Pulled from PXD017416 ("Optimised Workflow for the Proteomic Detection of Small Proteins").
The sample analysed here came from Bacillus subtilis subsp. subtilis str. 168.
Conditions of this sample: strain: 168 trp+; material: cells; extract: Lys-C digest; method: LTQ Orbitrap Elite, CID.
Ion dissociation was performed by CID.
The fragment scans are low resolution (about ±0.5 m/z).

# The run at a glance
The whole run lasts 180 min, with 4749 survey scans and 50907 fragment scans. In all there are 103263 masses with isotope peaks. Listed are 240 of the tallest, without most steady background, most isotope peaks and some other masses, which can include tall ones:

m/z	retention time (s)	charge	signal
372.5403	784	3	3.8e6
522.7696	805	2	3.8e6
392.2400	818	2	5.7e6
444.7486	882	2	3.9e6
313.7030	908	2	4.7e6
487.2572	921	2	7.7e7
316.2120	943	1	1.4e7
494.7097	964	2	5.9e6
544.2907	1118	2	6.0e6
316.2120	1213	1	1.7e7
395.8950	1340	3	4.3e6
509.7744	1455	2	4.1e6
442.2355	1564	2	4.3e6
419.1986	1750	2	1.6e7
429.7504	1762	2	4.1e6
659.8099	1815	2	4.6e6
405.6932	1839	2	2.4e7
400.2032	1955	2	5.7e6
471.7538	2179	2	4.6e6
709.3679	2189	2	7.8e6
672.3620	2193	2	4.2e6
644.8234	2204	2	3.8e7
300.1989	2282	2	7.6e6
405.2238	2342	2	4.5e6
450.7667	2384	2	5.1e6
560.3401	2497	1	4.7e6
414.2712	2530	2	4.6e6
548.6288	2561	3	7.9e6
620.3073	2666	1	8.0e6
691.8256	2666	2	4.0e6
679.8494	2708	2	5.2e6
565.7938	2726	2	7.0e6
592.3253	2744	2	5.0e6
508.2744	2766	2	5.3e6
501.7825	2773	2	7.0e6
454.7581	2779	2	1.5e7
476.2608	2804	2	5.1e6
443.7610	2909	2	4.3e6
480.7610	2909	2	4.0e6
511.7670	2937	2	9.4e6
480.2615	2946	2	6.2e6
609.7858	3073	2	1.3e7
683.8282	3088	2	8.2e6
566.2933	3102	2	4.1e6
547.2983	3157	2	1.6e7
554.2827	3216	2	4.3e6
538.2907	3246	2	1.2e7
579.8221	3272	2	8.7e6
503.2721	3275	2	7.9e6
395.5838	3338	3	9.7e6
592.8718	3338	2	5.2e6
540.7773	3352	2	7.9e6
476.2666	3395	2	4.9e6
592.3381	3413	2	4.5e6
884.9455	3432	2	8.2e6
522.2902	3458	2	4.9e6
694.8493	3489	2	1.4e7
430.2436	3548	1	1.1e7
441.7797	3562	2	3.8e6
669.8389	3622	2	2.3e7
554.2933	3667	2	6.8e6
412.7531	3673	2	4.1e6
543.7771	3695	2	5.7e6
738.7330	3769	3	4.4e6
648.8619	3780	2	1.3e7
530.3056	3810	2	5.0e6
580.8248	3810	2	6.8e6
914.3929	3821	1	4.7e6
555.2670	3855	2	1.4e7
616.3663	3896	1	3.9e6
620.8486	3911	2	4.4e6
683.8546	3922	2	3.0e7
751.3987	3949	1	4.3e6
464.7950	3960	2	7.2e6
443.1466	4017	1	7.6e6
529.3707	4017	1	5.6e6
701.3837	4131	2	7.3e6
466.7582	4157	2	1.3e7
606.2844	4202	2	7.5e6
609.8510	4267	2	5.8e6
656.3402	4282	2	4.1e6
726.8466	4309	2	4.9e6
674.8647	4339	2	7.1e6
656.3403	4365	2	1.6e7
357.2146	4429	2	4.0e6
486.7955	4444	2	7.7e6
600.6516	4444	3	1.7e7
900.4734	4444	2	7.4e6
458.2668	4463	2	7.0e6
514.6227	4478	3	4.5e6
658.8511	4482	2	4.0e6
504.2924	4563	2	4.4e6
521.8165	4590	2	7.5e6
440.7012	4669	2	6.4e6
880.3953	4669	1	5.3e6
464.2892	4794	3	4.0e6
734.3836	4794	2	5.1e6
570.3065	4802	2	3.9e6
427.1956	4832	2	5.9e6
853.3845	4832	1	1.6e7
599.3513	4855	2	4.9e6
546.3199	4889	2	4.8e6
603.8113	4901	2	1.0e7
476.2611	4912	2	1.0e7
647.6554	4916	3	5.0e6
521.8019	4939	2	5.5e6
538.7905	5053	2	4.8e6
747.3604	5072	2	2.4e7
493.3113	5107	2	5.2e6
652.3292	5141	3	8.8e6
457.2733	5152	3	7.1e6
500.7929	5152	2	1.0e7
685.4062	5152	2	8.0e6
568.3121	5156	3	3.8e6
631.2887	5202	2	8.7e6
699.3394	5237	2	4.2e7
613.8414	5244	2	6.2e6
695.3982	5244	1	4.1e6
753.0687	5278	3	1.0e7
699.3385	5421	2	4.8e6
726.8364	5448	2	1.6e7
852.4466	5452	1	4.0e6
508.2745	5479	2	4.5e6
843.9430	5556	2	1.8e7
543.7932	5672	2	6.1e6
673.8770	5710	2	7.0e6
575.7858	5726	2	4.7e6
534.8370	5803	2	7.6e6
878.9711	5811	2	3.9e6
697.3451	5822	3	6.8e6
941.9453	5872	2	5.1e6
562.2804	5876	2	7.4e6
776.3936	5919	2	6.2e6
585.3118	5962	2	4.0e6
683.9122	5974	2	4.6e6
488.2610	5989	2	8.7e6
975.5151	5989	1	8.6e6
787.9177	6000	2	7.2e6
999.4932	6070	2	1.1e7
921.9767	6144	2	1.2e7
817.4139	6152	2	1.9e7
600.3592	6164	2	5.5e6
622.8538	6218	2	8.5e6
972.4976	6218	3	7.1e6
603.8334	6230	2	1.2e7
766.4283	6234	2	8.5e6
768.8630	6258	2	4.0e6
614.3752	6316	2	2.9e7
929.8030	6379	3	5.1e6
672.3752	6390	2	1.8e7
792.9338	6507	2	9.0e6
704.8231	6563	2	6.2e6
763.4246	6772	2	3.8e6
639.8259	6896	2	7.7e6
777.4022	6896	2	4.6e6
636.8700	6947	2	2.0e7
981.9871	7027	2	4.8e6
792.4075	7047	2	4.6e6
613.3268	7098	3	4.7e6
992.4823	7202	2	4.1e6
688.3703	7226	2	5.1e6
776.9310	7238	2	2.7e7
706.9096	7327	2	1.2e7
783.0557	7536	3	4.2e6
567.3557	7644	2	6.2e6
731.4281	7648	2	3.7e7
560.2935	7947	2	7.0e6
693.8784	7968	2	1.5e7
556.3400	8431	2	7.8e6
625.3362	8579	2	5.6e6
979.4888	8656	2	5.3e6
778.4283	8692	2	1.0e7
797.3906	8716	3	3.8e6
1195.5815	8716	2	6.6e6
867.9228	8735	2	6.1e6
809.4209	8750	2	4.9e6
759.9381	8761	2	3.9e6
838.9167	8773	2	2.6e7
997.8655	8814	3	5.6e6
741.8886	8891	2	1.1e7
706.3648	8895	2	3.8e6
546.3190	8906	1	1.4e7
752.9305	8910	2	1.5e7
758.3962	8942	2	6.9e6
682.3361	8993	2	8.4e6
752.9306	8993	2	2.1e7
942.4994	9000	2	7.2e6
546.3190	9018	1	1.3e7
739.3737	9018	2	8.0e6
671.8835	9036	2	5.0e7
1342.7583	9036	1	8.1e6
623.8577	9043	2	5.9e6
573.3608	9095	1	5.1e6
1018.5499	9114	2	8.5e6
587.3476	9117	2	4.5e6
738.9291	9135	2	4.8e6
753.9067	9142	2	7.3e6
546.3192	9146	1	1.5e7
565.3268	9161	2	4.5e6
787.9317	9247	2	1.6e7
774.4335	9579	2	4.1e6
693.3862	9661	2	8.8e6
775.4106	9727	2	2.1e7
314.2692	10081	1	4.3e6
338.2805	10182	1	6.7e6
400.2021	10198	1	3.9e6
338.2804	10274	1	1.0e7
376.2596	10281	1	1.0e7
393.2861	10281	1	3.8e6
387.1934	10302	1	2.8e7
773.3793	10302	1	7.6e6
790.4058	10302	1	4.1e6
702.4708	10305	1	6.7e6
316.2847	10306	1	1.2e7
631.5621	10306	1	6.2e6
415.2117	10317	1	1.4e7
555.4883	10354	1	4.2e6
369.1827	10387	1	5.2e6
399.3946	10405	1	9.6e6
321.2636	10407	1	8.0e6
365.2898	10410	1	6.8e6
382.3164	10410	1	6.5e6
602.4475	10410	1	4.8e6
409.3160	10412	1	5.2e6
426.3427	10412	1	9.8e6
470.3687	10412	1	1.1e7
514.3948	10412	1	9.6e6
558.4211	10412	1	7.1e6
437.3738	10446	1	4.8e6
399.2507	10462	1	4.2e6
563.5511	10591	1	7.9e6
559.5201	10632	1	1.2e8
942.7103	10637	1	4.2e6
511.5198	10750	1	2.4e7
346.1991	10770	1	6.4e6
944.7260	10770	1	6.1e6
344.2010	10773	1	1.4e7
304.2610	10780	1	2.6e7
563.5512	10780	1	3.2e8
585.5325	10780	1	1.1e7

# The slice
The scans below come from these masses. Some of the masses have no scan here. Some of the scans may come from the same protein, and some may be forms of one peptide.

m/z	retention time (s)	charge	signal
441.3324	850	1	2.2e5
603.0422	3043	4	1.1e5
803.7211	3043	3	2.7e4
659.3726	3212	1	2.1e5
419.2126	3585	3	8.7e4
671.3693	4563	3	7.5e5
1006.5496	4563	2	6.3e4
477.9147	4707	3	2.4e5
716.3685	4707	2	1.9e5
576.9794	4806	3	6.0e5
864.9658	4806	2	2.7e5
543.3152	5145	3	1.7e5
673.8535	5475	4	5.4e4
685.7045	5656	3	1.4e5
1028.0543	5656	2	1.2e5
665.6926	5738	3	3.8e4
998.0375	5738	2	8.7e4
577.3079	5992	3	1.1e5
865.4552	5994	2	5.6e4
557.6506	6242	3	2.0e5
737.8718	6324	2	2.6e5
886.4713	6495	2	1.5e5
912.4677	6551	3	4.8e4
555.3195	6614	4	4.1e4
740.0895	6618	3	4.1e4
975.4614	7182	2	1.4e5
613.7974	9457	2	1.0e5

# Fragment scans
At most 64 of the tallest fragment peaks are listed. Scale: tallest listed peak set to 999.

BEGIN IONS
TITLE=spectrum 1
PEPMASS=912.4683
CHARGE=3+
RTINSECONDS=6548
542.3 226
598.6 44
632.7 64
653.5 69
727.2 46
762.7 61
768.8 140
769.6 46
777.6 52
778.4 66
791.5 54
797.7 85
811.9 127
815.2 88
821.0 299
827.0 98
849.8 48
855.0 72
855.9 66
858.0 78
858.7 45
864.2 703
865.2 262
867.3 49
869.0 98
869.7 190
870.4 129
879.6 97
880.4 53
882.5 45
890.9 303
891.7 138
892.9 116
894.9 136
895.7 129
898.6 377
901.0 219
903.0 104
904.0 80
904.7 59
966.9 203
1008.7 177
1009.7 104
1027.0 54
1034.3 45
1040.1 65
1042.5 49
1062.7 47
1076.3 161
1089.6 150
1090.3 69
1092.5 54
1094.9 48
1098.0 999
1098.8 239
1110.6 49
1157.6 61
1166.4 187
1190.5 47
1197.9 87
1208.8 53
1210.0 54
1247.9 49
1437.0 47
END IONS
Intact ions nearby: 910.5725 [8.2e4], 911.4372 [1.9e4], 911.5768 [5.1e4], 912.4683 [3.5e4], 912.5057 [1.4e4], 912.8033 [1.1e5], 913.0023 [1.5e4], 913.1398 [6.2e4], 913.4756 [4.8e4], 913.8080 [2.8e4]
Sequences that fit:
1. [Carbamyl]-AARLVVPEEVRWSGPLQFDHEEK (prob. 70%)
Assignments: 542.3 (y(4)); 815.2 (y(13)++); 1197.9 (y(20)++); 653.5 (b(6)); 879.6 (b(8)); 1008.7 (b(9)); 768.8 (b(13)++); 797.7 (b(14)++); 903.0 (b(16)++); 966.9 (b(17)++); 1040.1 (b(18)++); 1098.0 (b(19)++); 1166.4 (b(20)++); 821.0 (b(21)+++); 1089.6 (b(10)-H2O); 864.2 (y(14)++ or b(22)+++); 880.4 (b(8) isotope); 1009.7 (b(9) isotope)

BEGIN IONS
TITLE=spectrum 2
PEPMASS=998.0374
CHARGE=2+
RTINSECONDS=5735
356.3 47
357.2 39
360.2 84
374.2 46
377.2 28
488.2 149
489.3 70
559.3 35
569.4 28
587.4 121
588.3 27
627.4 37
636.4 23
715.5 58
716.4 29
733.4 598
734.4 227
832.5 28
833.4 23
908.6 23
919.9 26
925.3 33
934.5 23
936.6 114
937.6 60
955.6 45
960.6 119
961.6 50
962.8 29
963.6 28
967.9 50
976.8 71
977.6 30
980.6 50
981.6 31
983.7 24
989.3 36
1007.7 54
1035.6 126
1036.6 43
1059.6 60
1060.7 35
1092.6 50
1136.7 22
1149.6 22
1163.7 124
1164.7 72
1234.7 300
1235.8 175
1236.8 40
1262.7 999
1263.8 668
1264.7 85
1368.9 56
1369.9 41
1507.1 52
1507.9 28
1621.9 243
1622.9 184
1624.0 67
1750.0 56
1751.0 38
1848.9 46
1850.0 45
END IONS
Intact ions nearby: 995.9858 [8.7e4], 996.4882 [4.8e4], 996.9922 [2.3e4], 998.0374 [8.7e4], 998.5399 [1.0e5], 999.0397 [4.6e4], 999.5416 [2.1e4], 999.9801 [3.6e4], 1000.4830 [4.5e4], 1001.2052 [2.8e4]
Sequences that fit:
1. [Gln->pyro-Glu]-QSGQSRPLVVGAVPFDQVK (prob. 99%)
Assignments: 374.2 (y(3)); 489.3 (y(4)); 636.4 (y(5)); 733.4 (y(6)); 832.5 (y(7)); 960.6 (y(9)); 1059.6 (y(10)); 1368.9 (y(13)); 627.4 (b(6)); 936.6 (b(9)); 1035.6 (b(10)); 1092.6 (b(11)); 1163.7 (b(12)); 1262.7 (b(13)); 1621.9 (b(16)); 1750.0 (b(17)); 1848.9 (b(18)); 715.5 (y(6)-H2O); 908.6 (a(9)); 1007.7 (a(10)); 1234.7 (a(13)); 989.3 (prec-H2O++); 734.4 (y(6) isotope); 937.6 (b(9) isotope); 961.6 (y(9) isotope); 1036.6 (b(10) isotope); 1060.7 (y(10) isotope); 1164.7 (b(12) isotope); 1263.8 (b(13) isotope); 1369.9 (y(13) isotope); 1622.9 (b(16) isotope); 1751.0 (b(17) isotope); 1850.0 (b(18) isotope)

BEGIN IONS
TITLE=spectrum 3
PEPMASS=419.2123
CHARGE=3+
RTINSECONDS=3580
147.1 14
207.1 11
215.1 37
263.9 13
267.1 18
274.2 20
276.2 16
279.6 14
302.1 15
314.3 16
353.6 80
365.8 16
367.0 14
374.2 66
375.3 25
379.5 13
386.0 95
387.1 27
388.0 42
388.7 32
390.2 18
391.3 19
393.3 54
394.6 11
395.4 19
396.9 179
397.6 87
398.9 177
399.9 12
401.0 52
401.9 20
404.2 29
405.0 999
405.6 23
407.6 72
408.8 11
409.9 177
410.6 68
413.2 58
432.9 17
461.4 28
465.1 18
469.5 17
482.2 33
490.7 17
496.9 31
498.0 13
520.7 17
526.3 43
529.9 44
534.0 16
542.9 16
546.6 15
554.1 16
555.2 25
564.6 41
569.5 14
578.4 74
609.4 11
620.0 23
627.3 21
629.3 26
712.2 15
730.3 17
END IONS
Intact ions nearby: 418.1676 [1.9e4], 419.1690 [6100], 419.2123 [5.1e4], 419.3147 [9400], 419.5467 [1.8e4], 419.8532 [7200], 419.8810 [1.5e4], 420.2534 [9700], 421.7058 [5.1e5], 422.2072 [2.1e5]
Sequences that fit:
1. [Carbamyl]-GPHFFTLHEK (prob. 40%)
Assignments: 526.3 (y(4)); 627.3 (y(5)); 388.0 (y(6)++); 461.4 (y(7)++); 529.9 (y(8)++); 578.4 (y(9)++); 386.0 (y(9)+++); 482.2 (b(4)); 629.3 (b(5)); 555.2 (b(9)++)

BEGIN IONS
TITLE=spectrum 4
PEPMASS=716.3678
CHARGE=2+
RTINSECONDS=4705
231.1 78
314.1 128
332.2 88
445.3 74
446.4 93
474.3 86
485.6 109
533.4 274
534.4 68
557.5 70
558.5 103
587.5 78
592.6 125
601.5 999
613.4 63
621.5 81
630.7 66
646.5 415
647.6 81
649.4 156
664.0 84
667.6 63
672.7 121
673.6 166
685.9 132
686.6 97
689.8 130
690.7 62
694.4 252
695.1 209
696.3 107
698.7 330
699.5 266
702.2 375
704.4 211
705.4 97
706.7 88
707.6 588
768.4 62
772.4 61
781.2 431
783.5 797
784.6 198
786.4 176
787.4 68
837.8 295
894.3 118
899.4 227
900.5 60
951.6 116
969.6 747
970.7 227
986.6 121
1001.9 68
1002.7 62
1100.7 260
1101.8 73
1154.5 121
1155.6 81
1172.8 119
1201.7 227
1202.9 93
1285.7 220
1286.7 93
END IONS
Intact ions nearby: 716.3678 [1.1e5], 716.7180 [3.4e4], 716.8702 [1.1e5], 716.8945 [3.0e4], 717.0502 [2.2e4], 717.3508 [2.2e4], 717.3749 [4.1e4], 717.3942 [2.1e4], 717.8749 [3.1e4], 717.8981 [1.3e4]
Sequences that fit:
1. TETMWHLSSVIK (prob. 99%)
Assignments: 446.4 (y(4)); 533.4 (y(5)); 646.5 (y(6)); 783.5 (y(7)); 969.6 (y(8)); 485.6 (y(8)++); 1100.7 (y(9)); 1201.7 (y(10)); 601.5 (y(10)++); 231.1 (b(2)); 332.2 (b(3)); 649.4 (b(5)); 786.4 (b(6)); 899.4 (b(7)); 986.6 (b(8)); 1285.7 (b(11)); 951.6 (y(8)-H2O); 445.3 (b(4)-H2O); 768.4 (b(6)-H2O); 1154.5 (b(10)-H2O); 707.6 (prec-H2O++); 534.4 (y(5) isotope); 647.6 (y(6) isotope); 784.6 (y(7) isotope); 787.4 (b(6) isotope); 900.5 (b(7) isotope); 970.7 (y(8) isotope); 1101.8 (y(9) isotope); 1155.6 (b(10)-H2O isotope); 1202.9 (y(10) isotope); 1286.7 (b(11) isotope)

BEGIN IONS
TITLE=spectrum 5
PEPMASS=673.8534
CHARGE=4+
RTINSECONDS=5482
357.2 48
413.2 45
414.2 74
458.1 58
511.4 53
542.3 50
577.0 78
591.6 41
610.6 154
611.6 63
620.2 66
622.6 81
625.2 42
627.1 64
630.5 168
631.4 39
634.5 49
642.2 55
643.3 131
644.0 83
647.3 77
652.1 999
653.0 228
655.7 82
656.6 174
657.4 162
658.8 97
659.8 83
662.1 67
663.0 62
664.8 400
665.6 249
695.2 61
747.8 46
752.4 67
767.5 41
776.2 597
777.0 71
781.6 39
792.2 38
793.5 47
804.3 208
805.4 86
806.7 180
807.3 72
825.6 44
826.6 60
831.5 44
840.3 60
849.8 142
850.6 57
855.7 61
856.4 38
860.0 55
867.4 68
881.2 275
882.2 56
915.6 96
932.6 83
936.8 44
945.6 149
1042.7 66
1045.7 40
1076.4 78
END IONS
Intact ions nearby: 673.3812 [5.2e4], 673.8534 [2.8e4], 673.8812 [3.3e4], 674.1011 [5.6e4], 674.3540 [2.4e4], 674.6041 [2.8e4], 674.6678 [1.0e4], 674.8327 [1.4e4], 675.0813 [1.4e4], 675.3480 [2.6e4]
Sequences that fit:
1. AARLVVPEEVRWSGPLQFDHEEK (prob. 99%)
Assignments: 542.3 (y(4)); 804.3 (y(6)); 932.6 (y(7)); 1045.7 (y(8)); 511.4 (b(5)); 610.6 (b(6)); 747.8 (b(13)++); 776.2 (b(14)++); 881.2 (b(16)++); 630.5 (b(17)+++); 849.8 (b(22)+++); 915.6 (y(7)-NH3); 611.6 (b(6) isotope); 805.4 (y(6) isotope)

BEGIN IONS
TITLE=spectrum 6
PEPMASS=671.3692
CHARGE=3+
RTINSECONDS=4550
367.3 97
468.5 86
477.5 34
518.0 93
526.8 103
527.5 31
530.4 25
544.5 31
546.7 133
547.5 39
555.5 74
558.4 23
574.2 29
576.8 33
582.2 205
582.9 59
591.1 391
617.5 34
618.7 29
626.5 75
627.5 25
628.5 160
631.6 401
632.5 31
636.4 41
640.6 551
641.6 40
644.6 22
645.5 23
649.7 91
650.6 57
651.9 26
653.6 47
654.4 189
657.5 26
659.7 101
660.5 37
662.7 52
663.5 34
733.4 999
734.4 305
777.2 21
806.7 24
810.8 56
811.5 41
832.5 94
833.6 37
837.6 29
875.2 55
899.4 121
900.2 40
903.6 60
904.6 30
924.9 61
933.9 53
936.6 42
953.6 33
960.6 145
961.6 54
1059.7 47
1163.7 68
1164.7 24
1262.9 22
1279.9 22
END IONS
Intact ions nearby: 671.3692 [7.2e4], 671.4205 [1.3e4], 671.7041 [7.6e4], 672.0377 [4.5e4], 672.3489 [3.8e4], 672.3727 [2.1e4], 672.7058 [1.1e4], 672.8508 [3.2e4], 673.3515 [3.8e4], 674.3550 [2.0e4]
Against scan 2, this peptide measures about 17.03 Da heavier. Recurring here: scan 2's y(6), y(7), y(9) and y(10). Shifted by that mass: scan 2's b(9) to 953.6, b(13) to 1279.9.
Sequences that fit:
1. QSGQSRPLVVGAVPFDQVK (prob. 99%)
Assignments: 733.4 (y(6)); 367.3 (y(6)++); 832.5 (y(7)); 903.6 (y(8)); 960.6 (y(9)); 1059.7 (y(10)); 530.4 (y(10)++); 806.7 (y(15)++); 899.4 (y(17)++); 953.6 (b(9)); 477.5 (b(9)++); 526.8 (b(10)++); 555.5 (b(11)++); 591.1 (b(12)++); 1279.9 (b(13)); 640.6 (b(13)++); 837.6 (b(8)-NH3); 468.5 (b(9)-H2O++); 518.0 (b(10)-H2O++); 582.2 (b(12)-H2O++); 631.6 (b(13)-H2O++); 546.7 (b(11)-H2O++ or b(11)-NH3++); 734.4 (y(6) isotope); 833.6 (y(7) isotope); 904.6 (y(8) isotope); 961.6 (y(9) isotope)

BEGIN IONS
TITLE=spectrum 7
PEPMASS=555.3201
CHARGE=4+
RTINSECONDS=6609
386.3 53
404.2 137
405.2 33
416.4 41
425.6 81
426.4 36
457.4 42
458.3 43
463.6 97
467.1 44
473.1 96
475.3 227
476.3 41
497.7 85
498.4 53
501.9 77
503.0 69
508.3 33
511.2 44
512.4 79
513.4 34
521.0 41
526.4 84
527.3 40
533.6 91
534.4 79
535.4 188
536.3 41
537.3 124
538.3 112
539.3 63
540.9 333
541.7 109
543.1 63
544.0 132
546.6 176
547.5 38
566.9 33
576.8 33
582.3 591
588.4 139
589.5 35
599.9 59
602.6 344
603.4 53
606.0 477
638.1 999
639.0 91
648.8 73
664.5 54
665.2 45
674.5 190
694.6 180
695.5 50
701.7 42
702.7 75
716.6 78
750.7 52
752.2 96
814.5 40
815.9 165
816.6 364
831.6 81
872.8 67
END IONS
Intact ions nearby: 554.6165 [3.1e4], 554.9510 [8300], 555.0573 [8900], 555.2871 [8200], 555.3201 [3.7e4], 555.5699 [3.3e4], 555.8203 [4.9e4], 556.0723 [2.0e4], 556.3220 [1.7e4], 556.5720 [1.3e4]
Sequences that fit:
1. REIIHAVLTGLALDQLAEQK (prob. 99%)
Assignments: 404.2 (y(3)); 475.3 (y(4)); 588.4 (y(5)); 716.6 (y(6)); 831.6 (y(7)); 512.4 (b(4)); 602.6 (b(11)++); 638.1 (b(12)++); 694.6 (b(13)++); 752.2 (b(14)++); 815.9 (b(15)++); 582.3 (b(16)+++); 606.0 (b(17)+++); 405.2 (y(3) isotope); 476.3 (y(4) isotope); 513.4 (b(4) isotope); 589.5 (y(5) isotope)

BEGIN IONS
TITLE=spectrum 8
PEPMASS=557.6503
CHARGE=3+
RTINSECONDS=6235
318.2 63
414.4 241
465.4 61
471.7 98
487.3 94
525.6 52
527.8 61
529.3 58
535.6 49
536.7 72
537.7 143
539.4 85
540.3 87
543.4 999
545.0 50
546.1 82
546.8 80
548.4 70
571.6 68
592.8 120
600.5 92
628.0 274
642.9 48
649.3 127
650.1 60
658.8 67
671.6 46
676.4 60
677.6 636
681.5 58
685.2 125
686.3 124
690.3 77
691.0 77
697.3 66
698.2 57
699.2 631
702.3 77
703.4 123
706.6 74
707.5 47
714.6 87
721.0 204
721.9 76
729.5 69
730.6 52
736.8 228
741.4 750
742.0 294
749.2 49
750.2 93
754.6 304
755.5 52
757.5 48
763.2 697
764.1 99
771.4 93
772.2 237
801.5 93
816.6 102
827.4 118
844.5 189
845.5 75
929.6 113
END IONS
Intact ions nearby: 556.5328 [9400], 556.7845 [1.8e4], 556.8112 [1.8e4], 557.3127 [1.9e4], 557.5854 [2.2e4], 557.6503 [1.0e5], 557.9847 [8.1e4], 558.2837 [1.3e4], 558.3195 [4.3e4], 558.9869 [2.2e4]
Sequences that fit:
1. [Carbamyl]-RGVMIEDIARIVQK (prob. 75%)
Assignments: 714.6 (y(6)); 827.4 (y(7)); 471.7 (y(8)++); 736.8 (y(13)++); 600.5 (b(5)); 729.5 (b(6)); 844.5 (b(7)); 699.2 (b(12)++); 763.2 (b(13)++); 487.3 (y(4) or b(4)); 592.8 (b(10)++ or y(10)++); 649.3 (b(11)++ or y(11)-H2O++); 845.5 (b(7) isotope)

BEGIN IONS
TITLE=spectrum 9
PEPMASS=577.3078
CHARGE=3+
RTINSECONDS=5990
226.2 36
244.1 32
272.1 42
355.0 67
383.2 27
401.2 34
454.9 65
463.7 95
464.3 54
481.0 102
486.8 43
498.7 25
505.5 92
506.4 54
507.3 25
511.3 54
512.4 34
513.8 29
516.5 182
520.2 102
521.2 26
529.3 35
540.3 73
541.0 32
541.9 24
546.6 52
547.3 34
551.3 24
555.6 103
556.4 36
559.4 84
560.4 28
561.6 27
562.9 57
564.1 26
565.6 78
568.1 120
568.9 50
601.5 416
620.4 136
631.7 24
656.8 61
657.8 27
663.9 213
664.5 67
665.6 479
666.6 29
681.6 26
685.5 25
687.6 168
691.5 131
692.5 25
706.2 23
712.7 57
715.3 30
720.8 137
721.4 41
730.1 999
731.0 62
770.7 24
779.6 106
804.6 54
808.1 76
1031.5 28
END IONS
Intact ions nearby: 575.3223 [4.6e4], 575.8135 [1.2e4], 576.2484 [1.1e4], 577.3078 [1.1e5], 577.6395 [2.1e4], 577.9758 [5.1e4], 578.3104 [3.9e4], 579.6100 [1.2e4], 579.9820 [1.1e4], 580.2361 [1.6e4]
Sequences that fit:
1. N[Deamidated]GVEQGLARIADGTLSK (prob. 98%)
Assignments: 505.5 (y(5)); 620.4 (y(6)); 691.5 (y(7)); 804.6 (y(8)); 481.0 (y(9)++); 516.5 (y(10)++); 601.5 (y(12)++); 665.6 (y(13)++); 730.1 (y(14)++); 779.6 (y(15)++); 808.1 (y(16)++); 272.1 (b(3)); 401.2 (b(4)); 529.3 (b(5)); 463.7 (b(9)++); 520.2 (y(15)+++ or b(10)++)

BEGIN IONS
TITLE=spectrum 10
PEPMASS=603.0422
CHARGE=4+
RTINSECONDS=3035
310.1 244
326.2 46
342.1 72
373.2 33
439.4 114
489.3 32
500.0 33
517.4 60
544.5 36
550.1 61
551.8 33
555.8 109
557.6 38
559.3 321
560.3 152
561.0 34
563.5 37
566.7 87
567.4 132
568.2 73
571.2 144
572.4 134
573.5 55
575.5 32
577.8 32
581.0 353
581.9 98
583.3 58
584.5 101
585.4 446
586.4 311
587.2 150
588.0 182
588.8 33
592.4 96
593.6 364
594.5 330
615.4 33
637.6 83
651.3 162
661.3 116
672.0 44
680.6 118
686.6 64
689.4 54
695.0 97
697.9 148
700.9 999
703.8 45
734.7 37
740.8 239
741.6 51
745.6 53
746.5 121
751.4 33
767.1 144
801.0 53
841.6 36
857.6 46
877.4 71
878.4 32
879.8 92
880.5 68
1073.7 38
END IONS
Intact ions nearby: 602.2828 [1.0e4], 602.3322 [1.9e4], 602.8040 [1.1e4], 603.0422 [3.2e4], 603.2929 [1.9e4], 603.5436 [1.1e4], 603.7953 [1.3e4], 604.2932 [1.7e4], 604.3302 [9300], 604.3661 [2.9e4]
Sequences that fit:
1. EQQAGHTYHIK[Carbamyl]PVPEPEDYK (prob. 35%)
2. [Carbamyl]-EQQAGHTYHIKPVPEPEDYK (prob. 25%)
Assignments, taking the likeliest candidate: 310.1 (y(2)); 877.4 (y(7)); 1073.7 (y(9)); 583.3 (b(10)++); 767.1 (b(13)++); 700.9 (b(18)+++); 439.4 (y(7)++ or b(4)-H2O); 651.3 (y(5) or b(6)); 879.8 (y(14)++ or b(15)++); 878.4 (y(7) isotope)

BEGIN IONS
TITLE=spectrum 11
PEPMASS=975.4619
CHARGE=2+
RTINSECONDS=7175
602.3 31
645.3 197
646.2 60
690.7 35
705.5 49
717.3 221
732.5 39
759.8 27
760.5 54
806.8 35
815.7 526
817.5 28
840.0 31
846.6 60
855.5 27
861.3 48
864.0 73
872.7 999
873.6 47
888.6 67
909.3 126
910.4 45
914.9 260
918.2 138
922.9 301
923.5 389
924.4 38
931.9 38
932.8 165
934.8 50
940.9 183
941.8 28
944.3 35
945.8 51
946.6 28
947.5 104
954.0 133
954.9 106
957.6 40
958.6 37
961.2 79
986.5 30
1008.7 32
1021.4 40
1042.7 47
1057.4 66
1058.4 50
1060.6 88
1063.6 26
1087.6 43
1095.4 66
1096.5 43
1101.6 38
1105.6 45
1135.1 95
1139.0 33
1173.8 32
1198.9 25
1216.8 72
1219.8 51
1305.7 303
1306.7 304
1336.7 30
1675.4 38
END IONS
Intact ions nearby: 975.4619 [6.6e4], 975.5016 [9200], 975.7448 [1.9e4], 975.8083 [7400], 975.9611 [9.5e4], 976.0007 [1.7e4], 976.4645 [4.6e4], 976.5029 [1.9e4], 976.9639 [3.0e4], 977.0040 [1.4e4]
Sequences that fit:
1. [Carbamyl]-YNPNLPLSVC[Carbamidomethyl]MENVEK (prob. 35%)
Assignments: 909.3 (y(7)); 1095.4 (y(9)); 1305.7 (y(11)); 815.7 (y(14)++); 872.7 (y(15)++); 645.3 (b(5)); 855.5 (b(7)); 646.2 (b(5) isotope); 910.4 (y(7) isotope); 1096.5 (y(9) isotope); 1306.7 (y(11) isotope)

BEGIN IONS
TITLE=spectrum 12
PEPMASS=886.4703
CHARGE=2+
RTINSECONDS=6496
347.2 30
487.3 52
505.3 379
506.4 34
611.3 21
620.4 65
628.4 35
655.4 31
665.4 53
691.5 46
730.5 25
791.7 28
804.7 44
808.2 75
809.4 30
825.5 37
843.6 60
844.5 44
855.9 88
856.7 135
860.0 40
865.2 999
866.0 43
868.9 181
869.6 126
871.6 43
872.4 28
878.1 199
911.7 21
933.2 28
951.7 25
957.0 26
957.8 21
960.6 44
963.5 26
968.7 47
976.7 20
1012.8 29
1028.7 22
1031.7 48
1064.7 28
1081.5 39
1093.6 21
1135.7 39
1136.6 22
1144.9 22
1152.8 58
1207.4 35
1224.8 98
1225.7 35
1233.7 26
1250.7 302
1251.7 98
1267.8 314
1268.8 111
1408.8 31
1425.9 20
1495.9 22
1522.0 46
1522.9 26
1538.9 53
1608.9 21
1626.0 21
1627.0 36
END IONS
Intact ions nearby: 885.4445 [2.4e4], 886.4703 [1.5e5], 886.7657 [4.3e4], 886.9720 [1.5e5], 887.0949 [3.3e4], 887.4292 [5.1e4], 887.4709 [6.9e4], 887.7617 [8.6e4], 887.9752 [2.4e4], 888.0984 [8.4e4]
Against scan 9, the neutral mass is about 42.02 Da heavier. The peaks in common include scan 9's y(5), y(6), y(7) and y(16)++.
Sequences that fit:
1. [Carbamyl]-NGVEQGLARIADGTLSK (prob. 85%)
Assignments: 347.2 (y(3)); 505.3 (y(5)); 620.4 (y(6)); 691.5 (y(7)); 960.6 (y(9)); 1031.7 (y(10)); 1144.9 (y(11)); 808.2 (y(16)++); 628.4 (b(6)); 968.7 (b(9)); 1152.8 (b(11)); 1267.8 (b(12)); 1425.9 (b(14)); 1538.9 (b(15)); 1626.0 (b(16)); 611.3 (b(6)-NH3); 951.7 (b(9)-NH3); 1064.7 (b(10)-NH3); 1135.7 (b(11)-NH3); 1250.7 (b(12)-NH3); 1408.8 (b(14)-NH3); 1522.0 (b(15)-NH3); 1608.9 (b(16)-NH3); 506.4 (y(5) isotope); 1136.6 (b(11)-NH3 isotope); 1251.7 (b(12)-NH3 isotope); 1268.8 (b(12) isotope); 1522.9 (b(15)-NH3 isotope)

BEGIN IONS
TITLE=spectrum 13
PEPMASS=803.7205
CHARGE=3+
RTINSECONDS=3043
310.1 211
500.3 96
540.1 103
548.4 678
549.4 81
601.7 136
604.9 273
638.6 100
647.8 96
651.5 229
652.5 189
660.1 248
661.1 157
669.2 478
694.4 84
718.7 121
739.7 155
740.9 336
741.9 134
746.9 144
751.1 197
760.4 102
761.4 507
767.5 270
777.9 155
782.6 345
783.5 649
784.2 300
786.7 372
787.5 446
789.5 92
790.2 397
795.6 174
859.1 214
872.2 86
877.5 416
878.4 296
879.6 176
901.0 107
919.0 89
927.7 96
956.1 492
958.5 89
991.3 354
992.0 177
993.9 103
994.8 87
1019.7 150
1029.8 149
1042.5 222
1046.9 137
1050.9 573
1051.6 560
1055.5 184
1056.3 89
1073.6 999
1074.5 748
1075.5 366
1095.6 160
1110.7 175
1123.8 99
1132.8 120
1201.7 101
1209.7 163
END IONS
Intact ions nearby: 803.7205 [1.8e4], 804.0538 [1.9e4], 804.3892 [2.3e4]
Sequences that fit:
1. [Carbamyl]-EQQAGHTYHIKPVPEPEDYK (prob. 80%)
Assignments: 310.1 (y(2)); 651.5 (y(5)); 877.5 (y(7)); 1073.6 (y(9)); 1201.7 (y(10)); 601.7 (y(10)++); 991.3 (y(17)++); 500.3 (b(4)); 694.4 (b(6)); 958.5 (b(8)); 1095.6 (b(9)); 548.4 (b(9)++); 604.9 (b(10)++); 669.2 (b(11)++); 1050.9 (b(18)++); 660.1 (b(11)-H2O++); 1055.5 (y(9)-H2O or y(18)++); 878.4 (y(7) isotope); 1074.5 (y(9) isotope)

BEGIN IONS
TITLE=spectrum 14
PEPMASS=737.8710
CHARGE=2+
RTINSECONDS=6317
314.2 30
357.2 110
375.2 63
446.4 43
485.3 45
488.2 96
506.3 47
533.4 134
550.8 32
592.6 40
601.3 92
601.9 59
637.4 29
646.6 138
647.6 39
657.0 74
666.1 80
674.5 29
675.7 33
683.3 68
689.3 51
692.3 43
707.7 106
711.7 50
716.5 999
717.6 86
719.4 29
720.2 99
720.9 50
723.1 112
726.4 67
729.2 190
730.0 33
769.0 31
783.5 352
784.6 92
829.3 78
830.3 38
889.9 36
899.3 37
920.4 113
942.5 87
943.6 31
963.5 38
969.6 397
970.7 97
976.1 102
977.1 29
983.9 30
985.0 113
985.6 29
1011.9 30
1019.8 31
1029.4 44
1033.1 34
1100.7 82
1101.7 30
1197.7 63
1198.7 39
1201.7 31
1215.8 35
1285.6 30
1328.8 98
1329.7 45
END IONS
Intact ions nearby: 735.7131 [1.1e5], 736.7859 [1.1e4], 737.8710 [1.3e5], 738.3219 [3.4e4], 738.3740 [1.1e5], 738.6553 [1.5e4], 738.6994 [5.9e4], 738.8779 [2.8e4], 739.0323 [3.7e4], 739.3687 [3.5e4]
Compared with scan 4, this peptide measures about 43.01 Da heavier. The peaks in common include that scan's y(5), y(6), y(7), y(8), y(8)++, y(9), y(10) and y(10)++. Shifted by that mass: that scan's b(3) to 375.2, b(5) to 692.3, b(6) to 829.3, b(7) to 942.5, b(8) to 1029.4.
Sequences that fit:
1. [Carbamyl]-TETMWHLSSVIK (prob. 90%)
Assignments: 446.4 (y(4)); 533.4 (y(5)); 646.6 (y(6)); 783.5 (y(7)); 969.6 (y(8)); 485.3 (y(8)++); 1100.7 (y(9)); 1201.7 (y(10)); 601.3 (y(10)++); 666.1 (y(11)++); 375.2 (b(3)); 506.3 (b(4)); 692.3 (b(5)); 829.3 (b(6)); 942.5 (b(7)); 1029.4 (b(8)); 1215.8 (b(10)); 1328.8 (b(11)); 357.2 (b(3)-H2O); 488.2 (b(4)-H2O); 674.5 (b(5)-H2O); 1197.7 (b(10)-H2O); 729.2 (prec-H2O++); 647.6 (y(6) isotope); 784.6 (y(7) isotope); 830.3 (b(6) isotope); 943.6 (b(7) isotope); 970.7 (y(8) isotope); 1101.7 (y(9) isotope); 1198.7 (b(10)-H2O isotope); 1329.7 (b(11) isotope)

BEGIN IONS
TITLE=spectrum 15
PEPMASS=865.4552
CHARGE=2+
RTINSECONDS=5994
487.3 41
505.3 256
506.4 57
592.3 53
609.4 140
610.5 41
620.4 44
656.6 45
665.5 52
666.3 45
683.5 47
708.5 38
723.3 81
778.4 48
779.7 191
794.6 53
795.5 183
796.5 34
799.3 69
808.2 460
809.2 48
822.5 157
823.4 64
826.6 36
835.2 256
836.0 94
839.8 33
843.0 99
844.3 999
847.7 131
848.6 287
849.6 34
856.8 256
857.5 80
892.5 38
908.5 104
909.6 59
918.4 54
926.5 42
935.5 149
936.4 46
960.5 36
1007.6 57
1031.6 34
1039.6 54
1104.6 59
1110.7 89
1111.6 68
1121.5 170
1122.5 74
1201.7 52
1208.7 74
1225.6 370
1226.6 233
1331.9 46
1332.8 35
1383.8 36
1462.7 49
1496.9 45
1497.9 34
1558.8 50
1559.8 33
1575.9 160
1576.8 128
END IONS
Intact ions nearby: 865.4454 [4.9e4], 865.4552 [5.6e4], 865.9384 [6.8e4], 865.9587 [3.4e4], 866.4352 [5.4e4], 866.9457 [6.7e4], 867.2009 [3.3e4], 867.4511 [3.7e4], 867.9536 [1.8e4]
The same neutral mass as scan 9, in a different charge state and at about the same time. The peaks in common include that scan's y(5), y(6), y(13)++, y(15)++ and y(16)++.
Sequences that fit:
1. N[Deamidated]GVEQGLARIADGTLSK (prob. 95%)
Assignments: 505.3 (y(5)); 620.4 (y(6)); 960.5 (y(9)); 1031.6 (y(10)); 1201.7 (y(12)); 665.5 (y(13)++); 779.7 (y(15)++); 808.2 (y(16)++); 926.5 (b(9)); 1039.6 (b(10)); 1110.7 (b(11)); 1225.6 (b(12)); 1383.8 (b(14)); 1496.9 (b(15)); 487.3 (y(5)-H2O); 908.5 (b(9)-H2O); 1208.7 (b(12)-NH3); 856.8 (prec-H2O++); 506.4 (y(5) isotope); 909.6 (b(9)-H2O isotope); 1111.6 (b(11) isotope); 1226.6 (b(12) isotope); 1497.9 (b(15) isotope)

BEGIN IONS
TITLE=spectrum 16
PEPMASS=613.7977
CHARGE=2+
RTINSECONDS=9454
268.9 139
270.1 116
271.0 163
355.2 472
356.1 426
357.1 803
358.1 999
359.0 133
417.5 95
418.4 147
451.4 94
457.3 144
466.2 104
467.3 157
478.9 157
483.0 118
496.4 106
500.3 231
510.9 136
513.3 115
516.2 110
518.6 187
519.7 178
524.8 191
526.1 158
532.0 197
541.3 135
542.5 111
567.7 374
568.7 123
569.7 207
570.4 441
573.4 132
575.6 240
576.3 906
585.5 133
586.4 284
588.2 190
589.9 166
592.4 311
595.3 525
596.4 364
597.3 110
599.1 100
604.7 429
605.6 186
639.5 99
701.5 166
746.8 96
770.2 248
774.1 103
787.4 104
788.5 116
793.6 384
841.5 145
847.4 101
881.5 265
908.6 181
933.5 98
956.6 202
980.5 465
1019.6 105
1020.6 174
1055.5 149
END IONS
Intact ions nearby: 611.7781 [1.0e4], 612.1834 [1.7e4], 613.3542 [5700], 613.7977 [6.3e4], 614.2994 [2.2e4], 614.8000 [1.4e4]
Sequences that fit:
1. [Carbamyl]-QVWMLSSYLG (prob. 40%)
Assignments: 526.1 (y(5)); 956.6 (y(8)); 1055.5 (y(9)); 271.0 (b(2)); 457.3 (b(3)); 588.2 (b(4)); 701.5 (b(5)); 788.5 (b(6)); 770.2 (y(7) or b(6)-H2O); 604.7 (prec-H2O++)

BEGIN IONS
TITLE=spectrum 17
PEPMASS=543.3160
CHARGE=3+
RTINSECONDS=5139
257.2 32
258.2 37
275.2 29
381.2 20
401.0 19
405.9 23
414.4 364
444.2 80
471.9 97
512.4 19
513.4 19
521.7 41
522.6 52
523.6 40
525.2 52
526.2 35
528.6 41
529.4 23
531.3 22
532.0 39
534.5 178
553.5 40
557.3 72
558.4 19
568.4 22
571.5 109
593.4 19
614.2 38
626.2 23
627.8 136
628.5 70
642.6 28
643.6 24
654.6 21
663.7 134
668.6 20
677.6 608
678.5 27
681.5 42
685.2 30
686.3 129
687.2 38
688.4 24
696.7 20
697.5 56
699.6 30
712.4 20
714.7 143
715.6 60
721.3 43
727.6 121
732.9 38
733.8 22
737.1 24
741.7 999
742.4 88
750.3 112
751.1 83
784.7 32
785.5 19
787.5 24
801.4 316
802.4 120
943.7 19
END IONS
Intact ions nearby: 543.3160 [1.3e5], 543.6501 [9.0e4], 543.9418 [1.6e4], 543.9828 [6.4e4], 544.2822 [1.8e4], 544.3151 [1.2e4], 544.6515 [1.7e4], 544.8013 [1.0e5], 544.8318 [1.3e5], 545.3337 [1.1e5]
Sequences that fit:
1. RGVMIEDIARIVQK (prob. 99%)
Assignments: 275.2 (y(2)); 714.7 (y(6)); 414.4 (y(7)++); 471.9 (y(8)++); 444.2 (b(4)); 557.3 (b(5)); 686.3 (b(6)); 801.4 (b(7)); 571.5 (b(10)++); 627.8 (b(11)++); 677.6 (b(12)++); 741.7 (b(13)++); 257.2 (y(2)-H2O); 727.6 (y(13)-H2O++); 558.4 (b(5) isotope); 687.2 (b(6) isotope); 715.6 (y(6) isotope); 802.4 (b(7) isotope)

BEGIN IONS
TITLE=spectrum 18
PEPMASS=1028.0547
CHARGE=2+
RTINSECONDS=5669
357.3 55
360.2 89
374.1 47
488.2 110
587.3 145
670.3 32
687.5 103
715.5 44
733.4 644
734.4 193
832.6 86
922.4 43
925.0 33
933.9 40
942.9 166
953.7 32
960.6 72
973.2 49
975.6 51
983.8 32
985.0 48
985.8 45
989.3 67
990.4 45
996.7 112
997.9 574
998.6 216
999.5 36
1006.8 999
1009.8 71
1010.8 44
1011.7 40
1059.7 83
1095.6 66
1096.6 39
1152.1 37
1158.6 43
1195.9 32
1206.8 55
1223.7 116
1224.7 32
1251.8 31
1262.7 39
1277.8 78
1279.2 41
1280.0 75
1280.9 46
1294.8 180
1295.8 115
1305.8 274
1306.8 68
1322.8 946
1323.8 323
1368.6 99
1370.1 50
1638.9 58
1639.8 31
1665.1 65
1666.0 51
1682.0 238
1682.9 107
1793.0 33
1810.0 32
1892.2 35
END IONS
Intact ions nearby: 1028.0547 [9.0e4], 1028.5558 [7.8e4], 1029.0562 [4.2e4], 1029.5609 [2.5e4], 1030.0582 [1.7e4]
Relative to scan 6, this peptide measures about 43.01 Da heavier. The peaks in common include scan 6's y(6), y(7), y(9) and y(10). Shifted by that mass: scan 6's b(9) to 996.7, b(13) to 1322.8.
Sequences that fit:
1. [Carbamyl]-QSGQSRPLVVGAVPFDQVK (prob. 85%)
Assignments: 733.4 (y(6)); 832.6 (y(7)); 960.6 (y(9)); 1059.7 (y(10)); 1158.6 (y(11)); 1368.6 (y(13)); 942.9 (y(18)++); 687.5 (b(6)); 996.7 (b(9)); 1095.6 (b(10)); 1223.7 (b(12)); 1322.8 (b(13)); 1682.0 (b(16)); 1810.0 (b(17)); 357.3 (y(3)-NH3); 715.5 (y(6)-H2O); 670.3 (b(6)-NH3); 1206.8 (b(12)-NH3); 1305.8 (b(13)-NH3); 1665.1 (b(16)-NH3); 1793.0 (b(17)-NH3); 1892.2 (b(18)-NH3); 1294.8 (a(13)); 734.4 (y(6) isotope); 1096.6 (b(10) isotope); 1224.7 (b(12) isotope); 1306.8 (b(13)-NH3 isotope); 1323.8 (b(13) isotope); 1666.0 (b(16)-NH3 isotope); 1682.9 (b(16) isotope)

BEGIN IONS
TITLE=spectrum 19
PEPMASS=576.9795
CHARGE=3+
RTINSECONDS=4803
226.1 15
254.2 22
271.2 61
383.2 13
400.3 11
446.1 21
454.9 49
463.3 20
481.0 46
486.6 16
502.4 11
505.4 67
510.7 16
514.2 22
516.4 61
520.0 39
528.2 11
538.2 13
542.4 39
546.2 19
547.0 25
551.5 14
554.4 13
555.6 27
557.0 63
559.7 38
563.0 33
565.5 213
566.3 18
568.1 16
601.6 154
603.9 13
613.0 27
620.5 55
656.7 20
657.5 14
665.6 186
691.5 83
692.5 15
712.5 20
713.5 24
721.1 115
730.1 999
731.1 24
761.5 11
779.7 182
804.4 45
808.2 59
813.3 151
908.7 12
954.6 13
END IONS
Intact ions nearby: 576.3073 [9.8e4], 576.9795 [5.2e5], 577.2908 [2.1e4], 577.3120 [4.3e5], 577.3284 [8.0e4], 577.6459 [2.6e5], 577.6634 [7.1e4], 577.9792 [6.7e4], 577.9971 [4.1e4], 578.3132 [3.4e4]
Compared with scan 15, this peptide measures about 0.98 Da lighter. Recurring here: scan 15's y(5), y(6), y(13)++, y(15)++ and y(16)++.
Sequences that fit:
1. NGVEQGLARIADGTLSK (prob. 99%)
Assignments: 505.4 (y(5)); 620.5 (y(6)); 691.5 (y(7)); 804.4 (y(8)); 481.0 (y(9)++); 516.4 (y(10)++); 601.6 (y(12)++); 665.6 (y(13)++); 730.1 (y(14)++); 779.7 (y(15)++); 808.2 (y(16)++); 271.2 (b(3)); 463.3 (b(9)++); 555.6 (b(11)++); 613.0 (b(12)++); 721.1 (y(14)-H2O++); 254.2 (b(3)-NH3); 692.5 (y(7) isotope)

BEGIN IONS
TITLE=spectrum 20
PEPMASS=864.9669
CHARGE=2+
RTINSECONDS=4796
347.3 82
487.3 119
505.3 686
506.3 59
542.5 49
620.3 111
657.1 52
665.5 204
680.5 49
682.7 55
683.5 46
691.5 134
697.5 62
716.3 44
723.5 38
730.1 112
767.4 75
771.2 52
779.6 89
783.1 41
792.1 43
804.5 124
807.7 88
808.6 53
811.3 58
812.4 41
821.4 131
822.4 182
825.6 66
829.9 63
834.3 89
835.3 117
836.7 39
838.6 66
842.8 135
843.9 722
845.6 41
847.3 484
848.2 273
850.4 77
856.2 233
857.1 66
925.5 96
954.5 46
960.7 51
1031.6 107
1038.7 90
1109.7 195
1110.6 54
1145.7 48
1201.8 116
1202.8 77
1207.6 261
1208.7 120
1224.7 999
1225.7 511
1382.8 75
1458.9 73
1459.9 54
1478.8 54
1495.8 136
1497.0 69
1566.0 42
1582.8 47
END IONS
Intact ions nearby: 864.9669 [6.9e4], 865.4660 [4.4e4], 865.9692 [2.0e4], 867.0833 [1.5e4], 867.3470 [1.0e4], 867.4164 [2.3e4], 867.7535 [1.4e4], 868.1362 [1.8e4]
Same neutral mass as scan 19, in a different charge state and at about the same time. The peaks in common include that scan's y(5), y(6), y(7), y(8), y(13)++, y(14)++ and y(15)++.
Sequences that fit:
1. NGVEQGLARIADGTLSK (prob. 99%)
Assignments: 347.3 (y(3)); 505.3 (y(5)); 620.3 (y(6)); 691.5 (y(7)); 804.5 (y(8)); 960.7 (y(9)); 1031.6 (y(10)); 1201.8 (y(12)); 665.5 (y(13)++); 1458.9 (y(14)); 730.1 (y(14)++); 779.6 (y(15)++); 925.5 (b(9)); 1038.7 (b(10)); 1109.7 (b(11)); 1224.7 (b(12)); 1382.8 (b(14)); 1495.8 (b(15)); 1582.8 (b(16)); 487.3 (y(5)-H2O); 680.5 (b(7)-H2O); 1207.6 (b(12)-NH3); 1478.8 (b(15)-NH3); 1566.0 (b(16)-NH3); 856.2 (prec-H2O++); 506.3 (y(5) isotope); 1110.6 (b(11) isotope); 1202.8 (y(12) isotope); 1208.7 (b(12)-NH3 isotope); 1225.7 (b(12) isotope); 1459.9 (y(14) isotope); 1497.0 (b(15) isotope)

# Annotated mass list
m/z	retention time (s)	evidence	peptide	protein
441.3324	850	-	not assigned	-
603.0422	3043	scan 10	EQQAGHTYHIK[Carbamyl]PVPEPEDYK (only a guess)	dhbC, if the peptide is right
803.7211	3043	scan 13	[Carbamyl]-EQQAGHTYHIKPVPEPEDYK (uncertain)	dhbC, if the peptide is right
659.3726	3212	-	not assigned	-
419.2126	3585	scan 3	[Carbamyl]-GPHFFTLHEK (only a guess)	mrgA, if the peptide is right
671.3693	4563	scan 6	QSGQSRPLVVGAVPFDQVK	dhbC
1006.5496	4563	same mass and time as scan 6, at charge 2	QSGQSRPLVVGAVPFDQVK	dhbC
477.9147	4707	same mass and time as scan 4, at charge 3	TETMWHLSSVIK	dhbC
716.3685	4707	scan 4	TETMWHLSSVIK	dhbC
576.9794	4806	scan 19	NGVEQGLARIADGTLSK	dhbC
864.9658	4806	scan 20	NGVEQGLARIADGTLSK	dhbC
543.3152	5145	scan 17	RGVMIEDIARIVQK	ypjQ
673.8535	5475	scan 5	AARLVVPEEVRWSGPLQFDHEEK	dhbC
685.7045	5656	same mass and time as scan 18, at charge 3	[Carbamyl]-QSGQSRPLVVGAVPFDQVK	dhbC
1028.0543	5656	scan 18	[Carbamyl]-QSGQSRPLVVGAVPFDQVK	dhbC
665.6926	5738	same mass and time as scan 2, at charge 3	[Gln->pyro-Glu]-QSGQSRPLVVGAVPFDQVK	dhbC
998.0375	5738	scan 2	[Gln->pyro-Glu]-QSGQSRPLVVGAVPFDQVK	dhbC
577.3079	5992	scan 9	N[Deamidated]GVEQGLARIADGTLSK	dhbC
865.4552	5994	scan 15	N[Deamidated]GVEQGLARIADGTLSK	dhbC
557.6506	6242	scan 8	[Carbamyl]-RGVMIEDIARIVQK (uncertain)	ypjQ, if the peptide is right
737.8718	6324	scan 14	[Carbamyl]-TETMWHLSSVIK	dhbC
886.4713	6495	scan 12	[Carbamyl]-NGVEQGLARIADGTLSK	dhbC
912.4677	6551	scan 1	[Carbamyl]-AARLVVPEEVRWSGPLQFDHEEK (uncertain)	dhbC, if the peptide is right
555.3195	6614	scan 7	REIIHAVLTGLALDQLAEQK	ypjQ
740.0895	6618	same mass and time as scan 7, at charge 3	REIIHAVLTGLALDQLAEQK	ypjQ
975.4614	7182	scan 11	[Carbamyl]-YNPNLPLSVC[Carbamidomethyl]MENVEK (only a guess)	ypjQ, if the peptide is right
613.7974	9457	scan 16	[Carbamyl]-QVWMLSSYLG (only a guess)	mrgA, if the peptide is right

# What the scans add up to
- Scans 2, 4, 5, 6, 9, 12, 14, 15, 18, 19 and 20: 4 peptides of Isochorismate synthase DhbC (dhbC, P45744). These scans cover residues 67-108, 129-145 and 275-286 of its 398 residues. Scans 1, 10 and 13 may belong here too.
- Scans 7 and 17: 2 peptides of Uncharacterized protein YpjQ (ypjQ, P54173). These scans cover residues 20-33 and 58-77 of its 177 residues. Scans 8 and 11 may belong here too.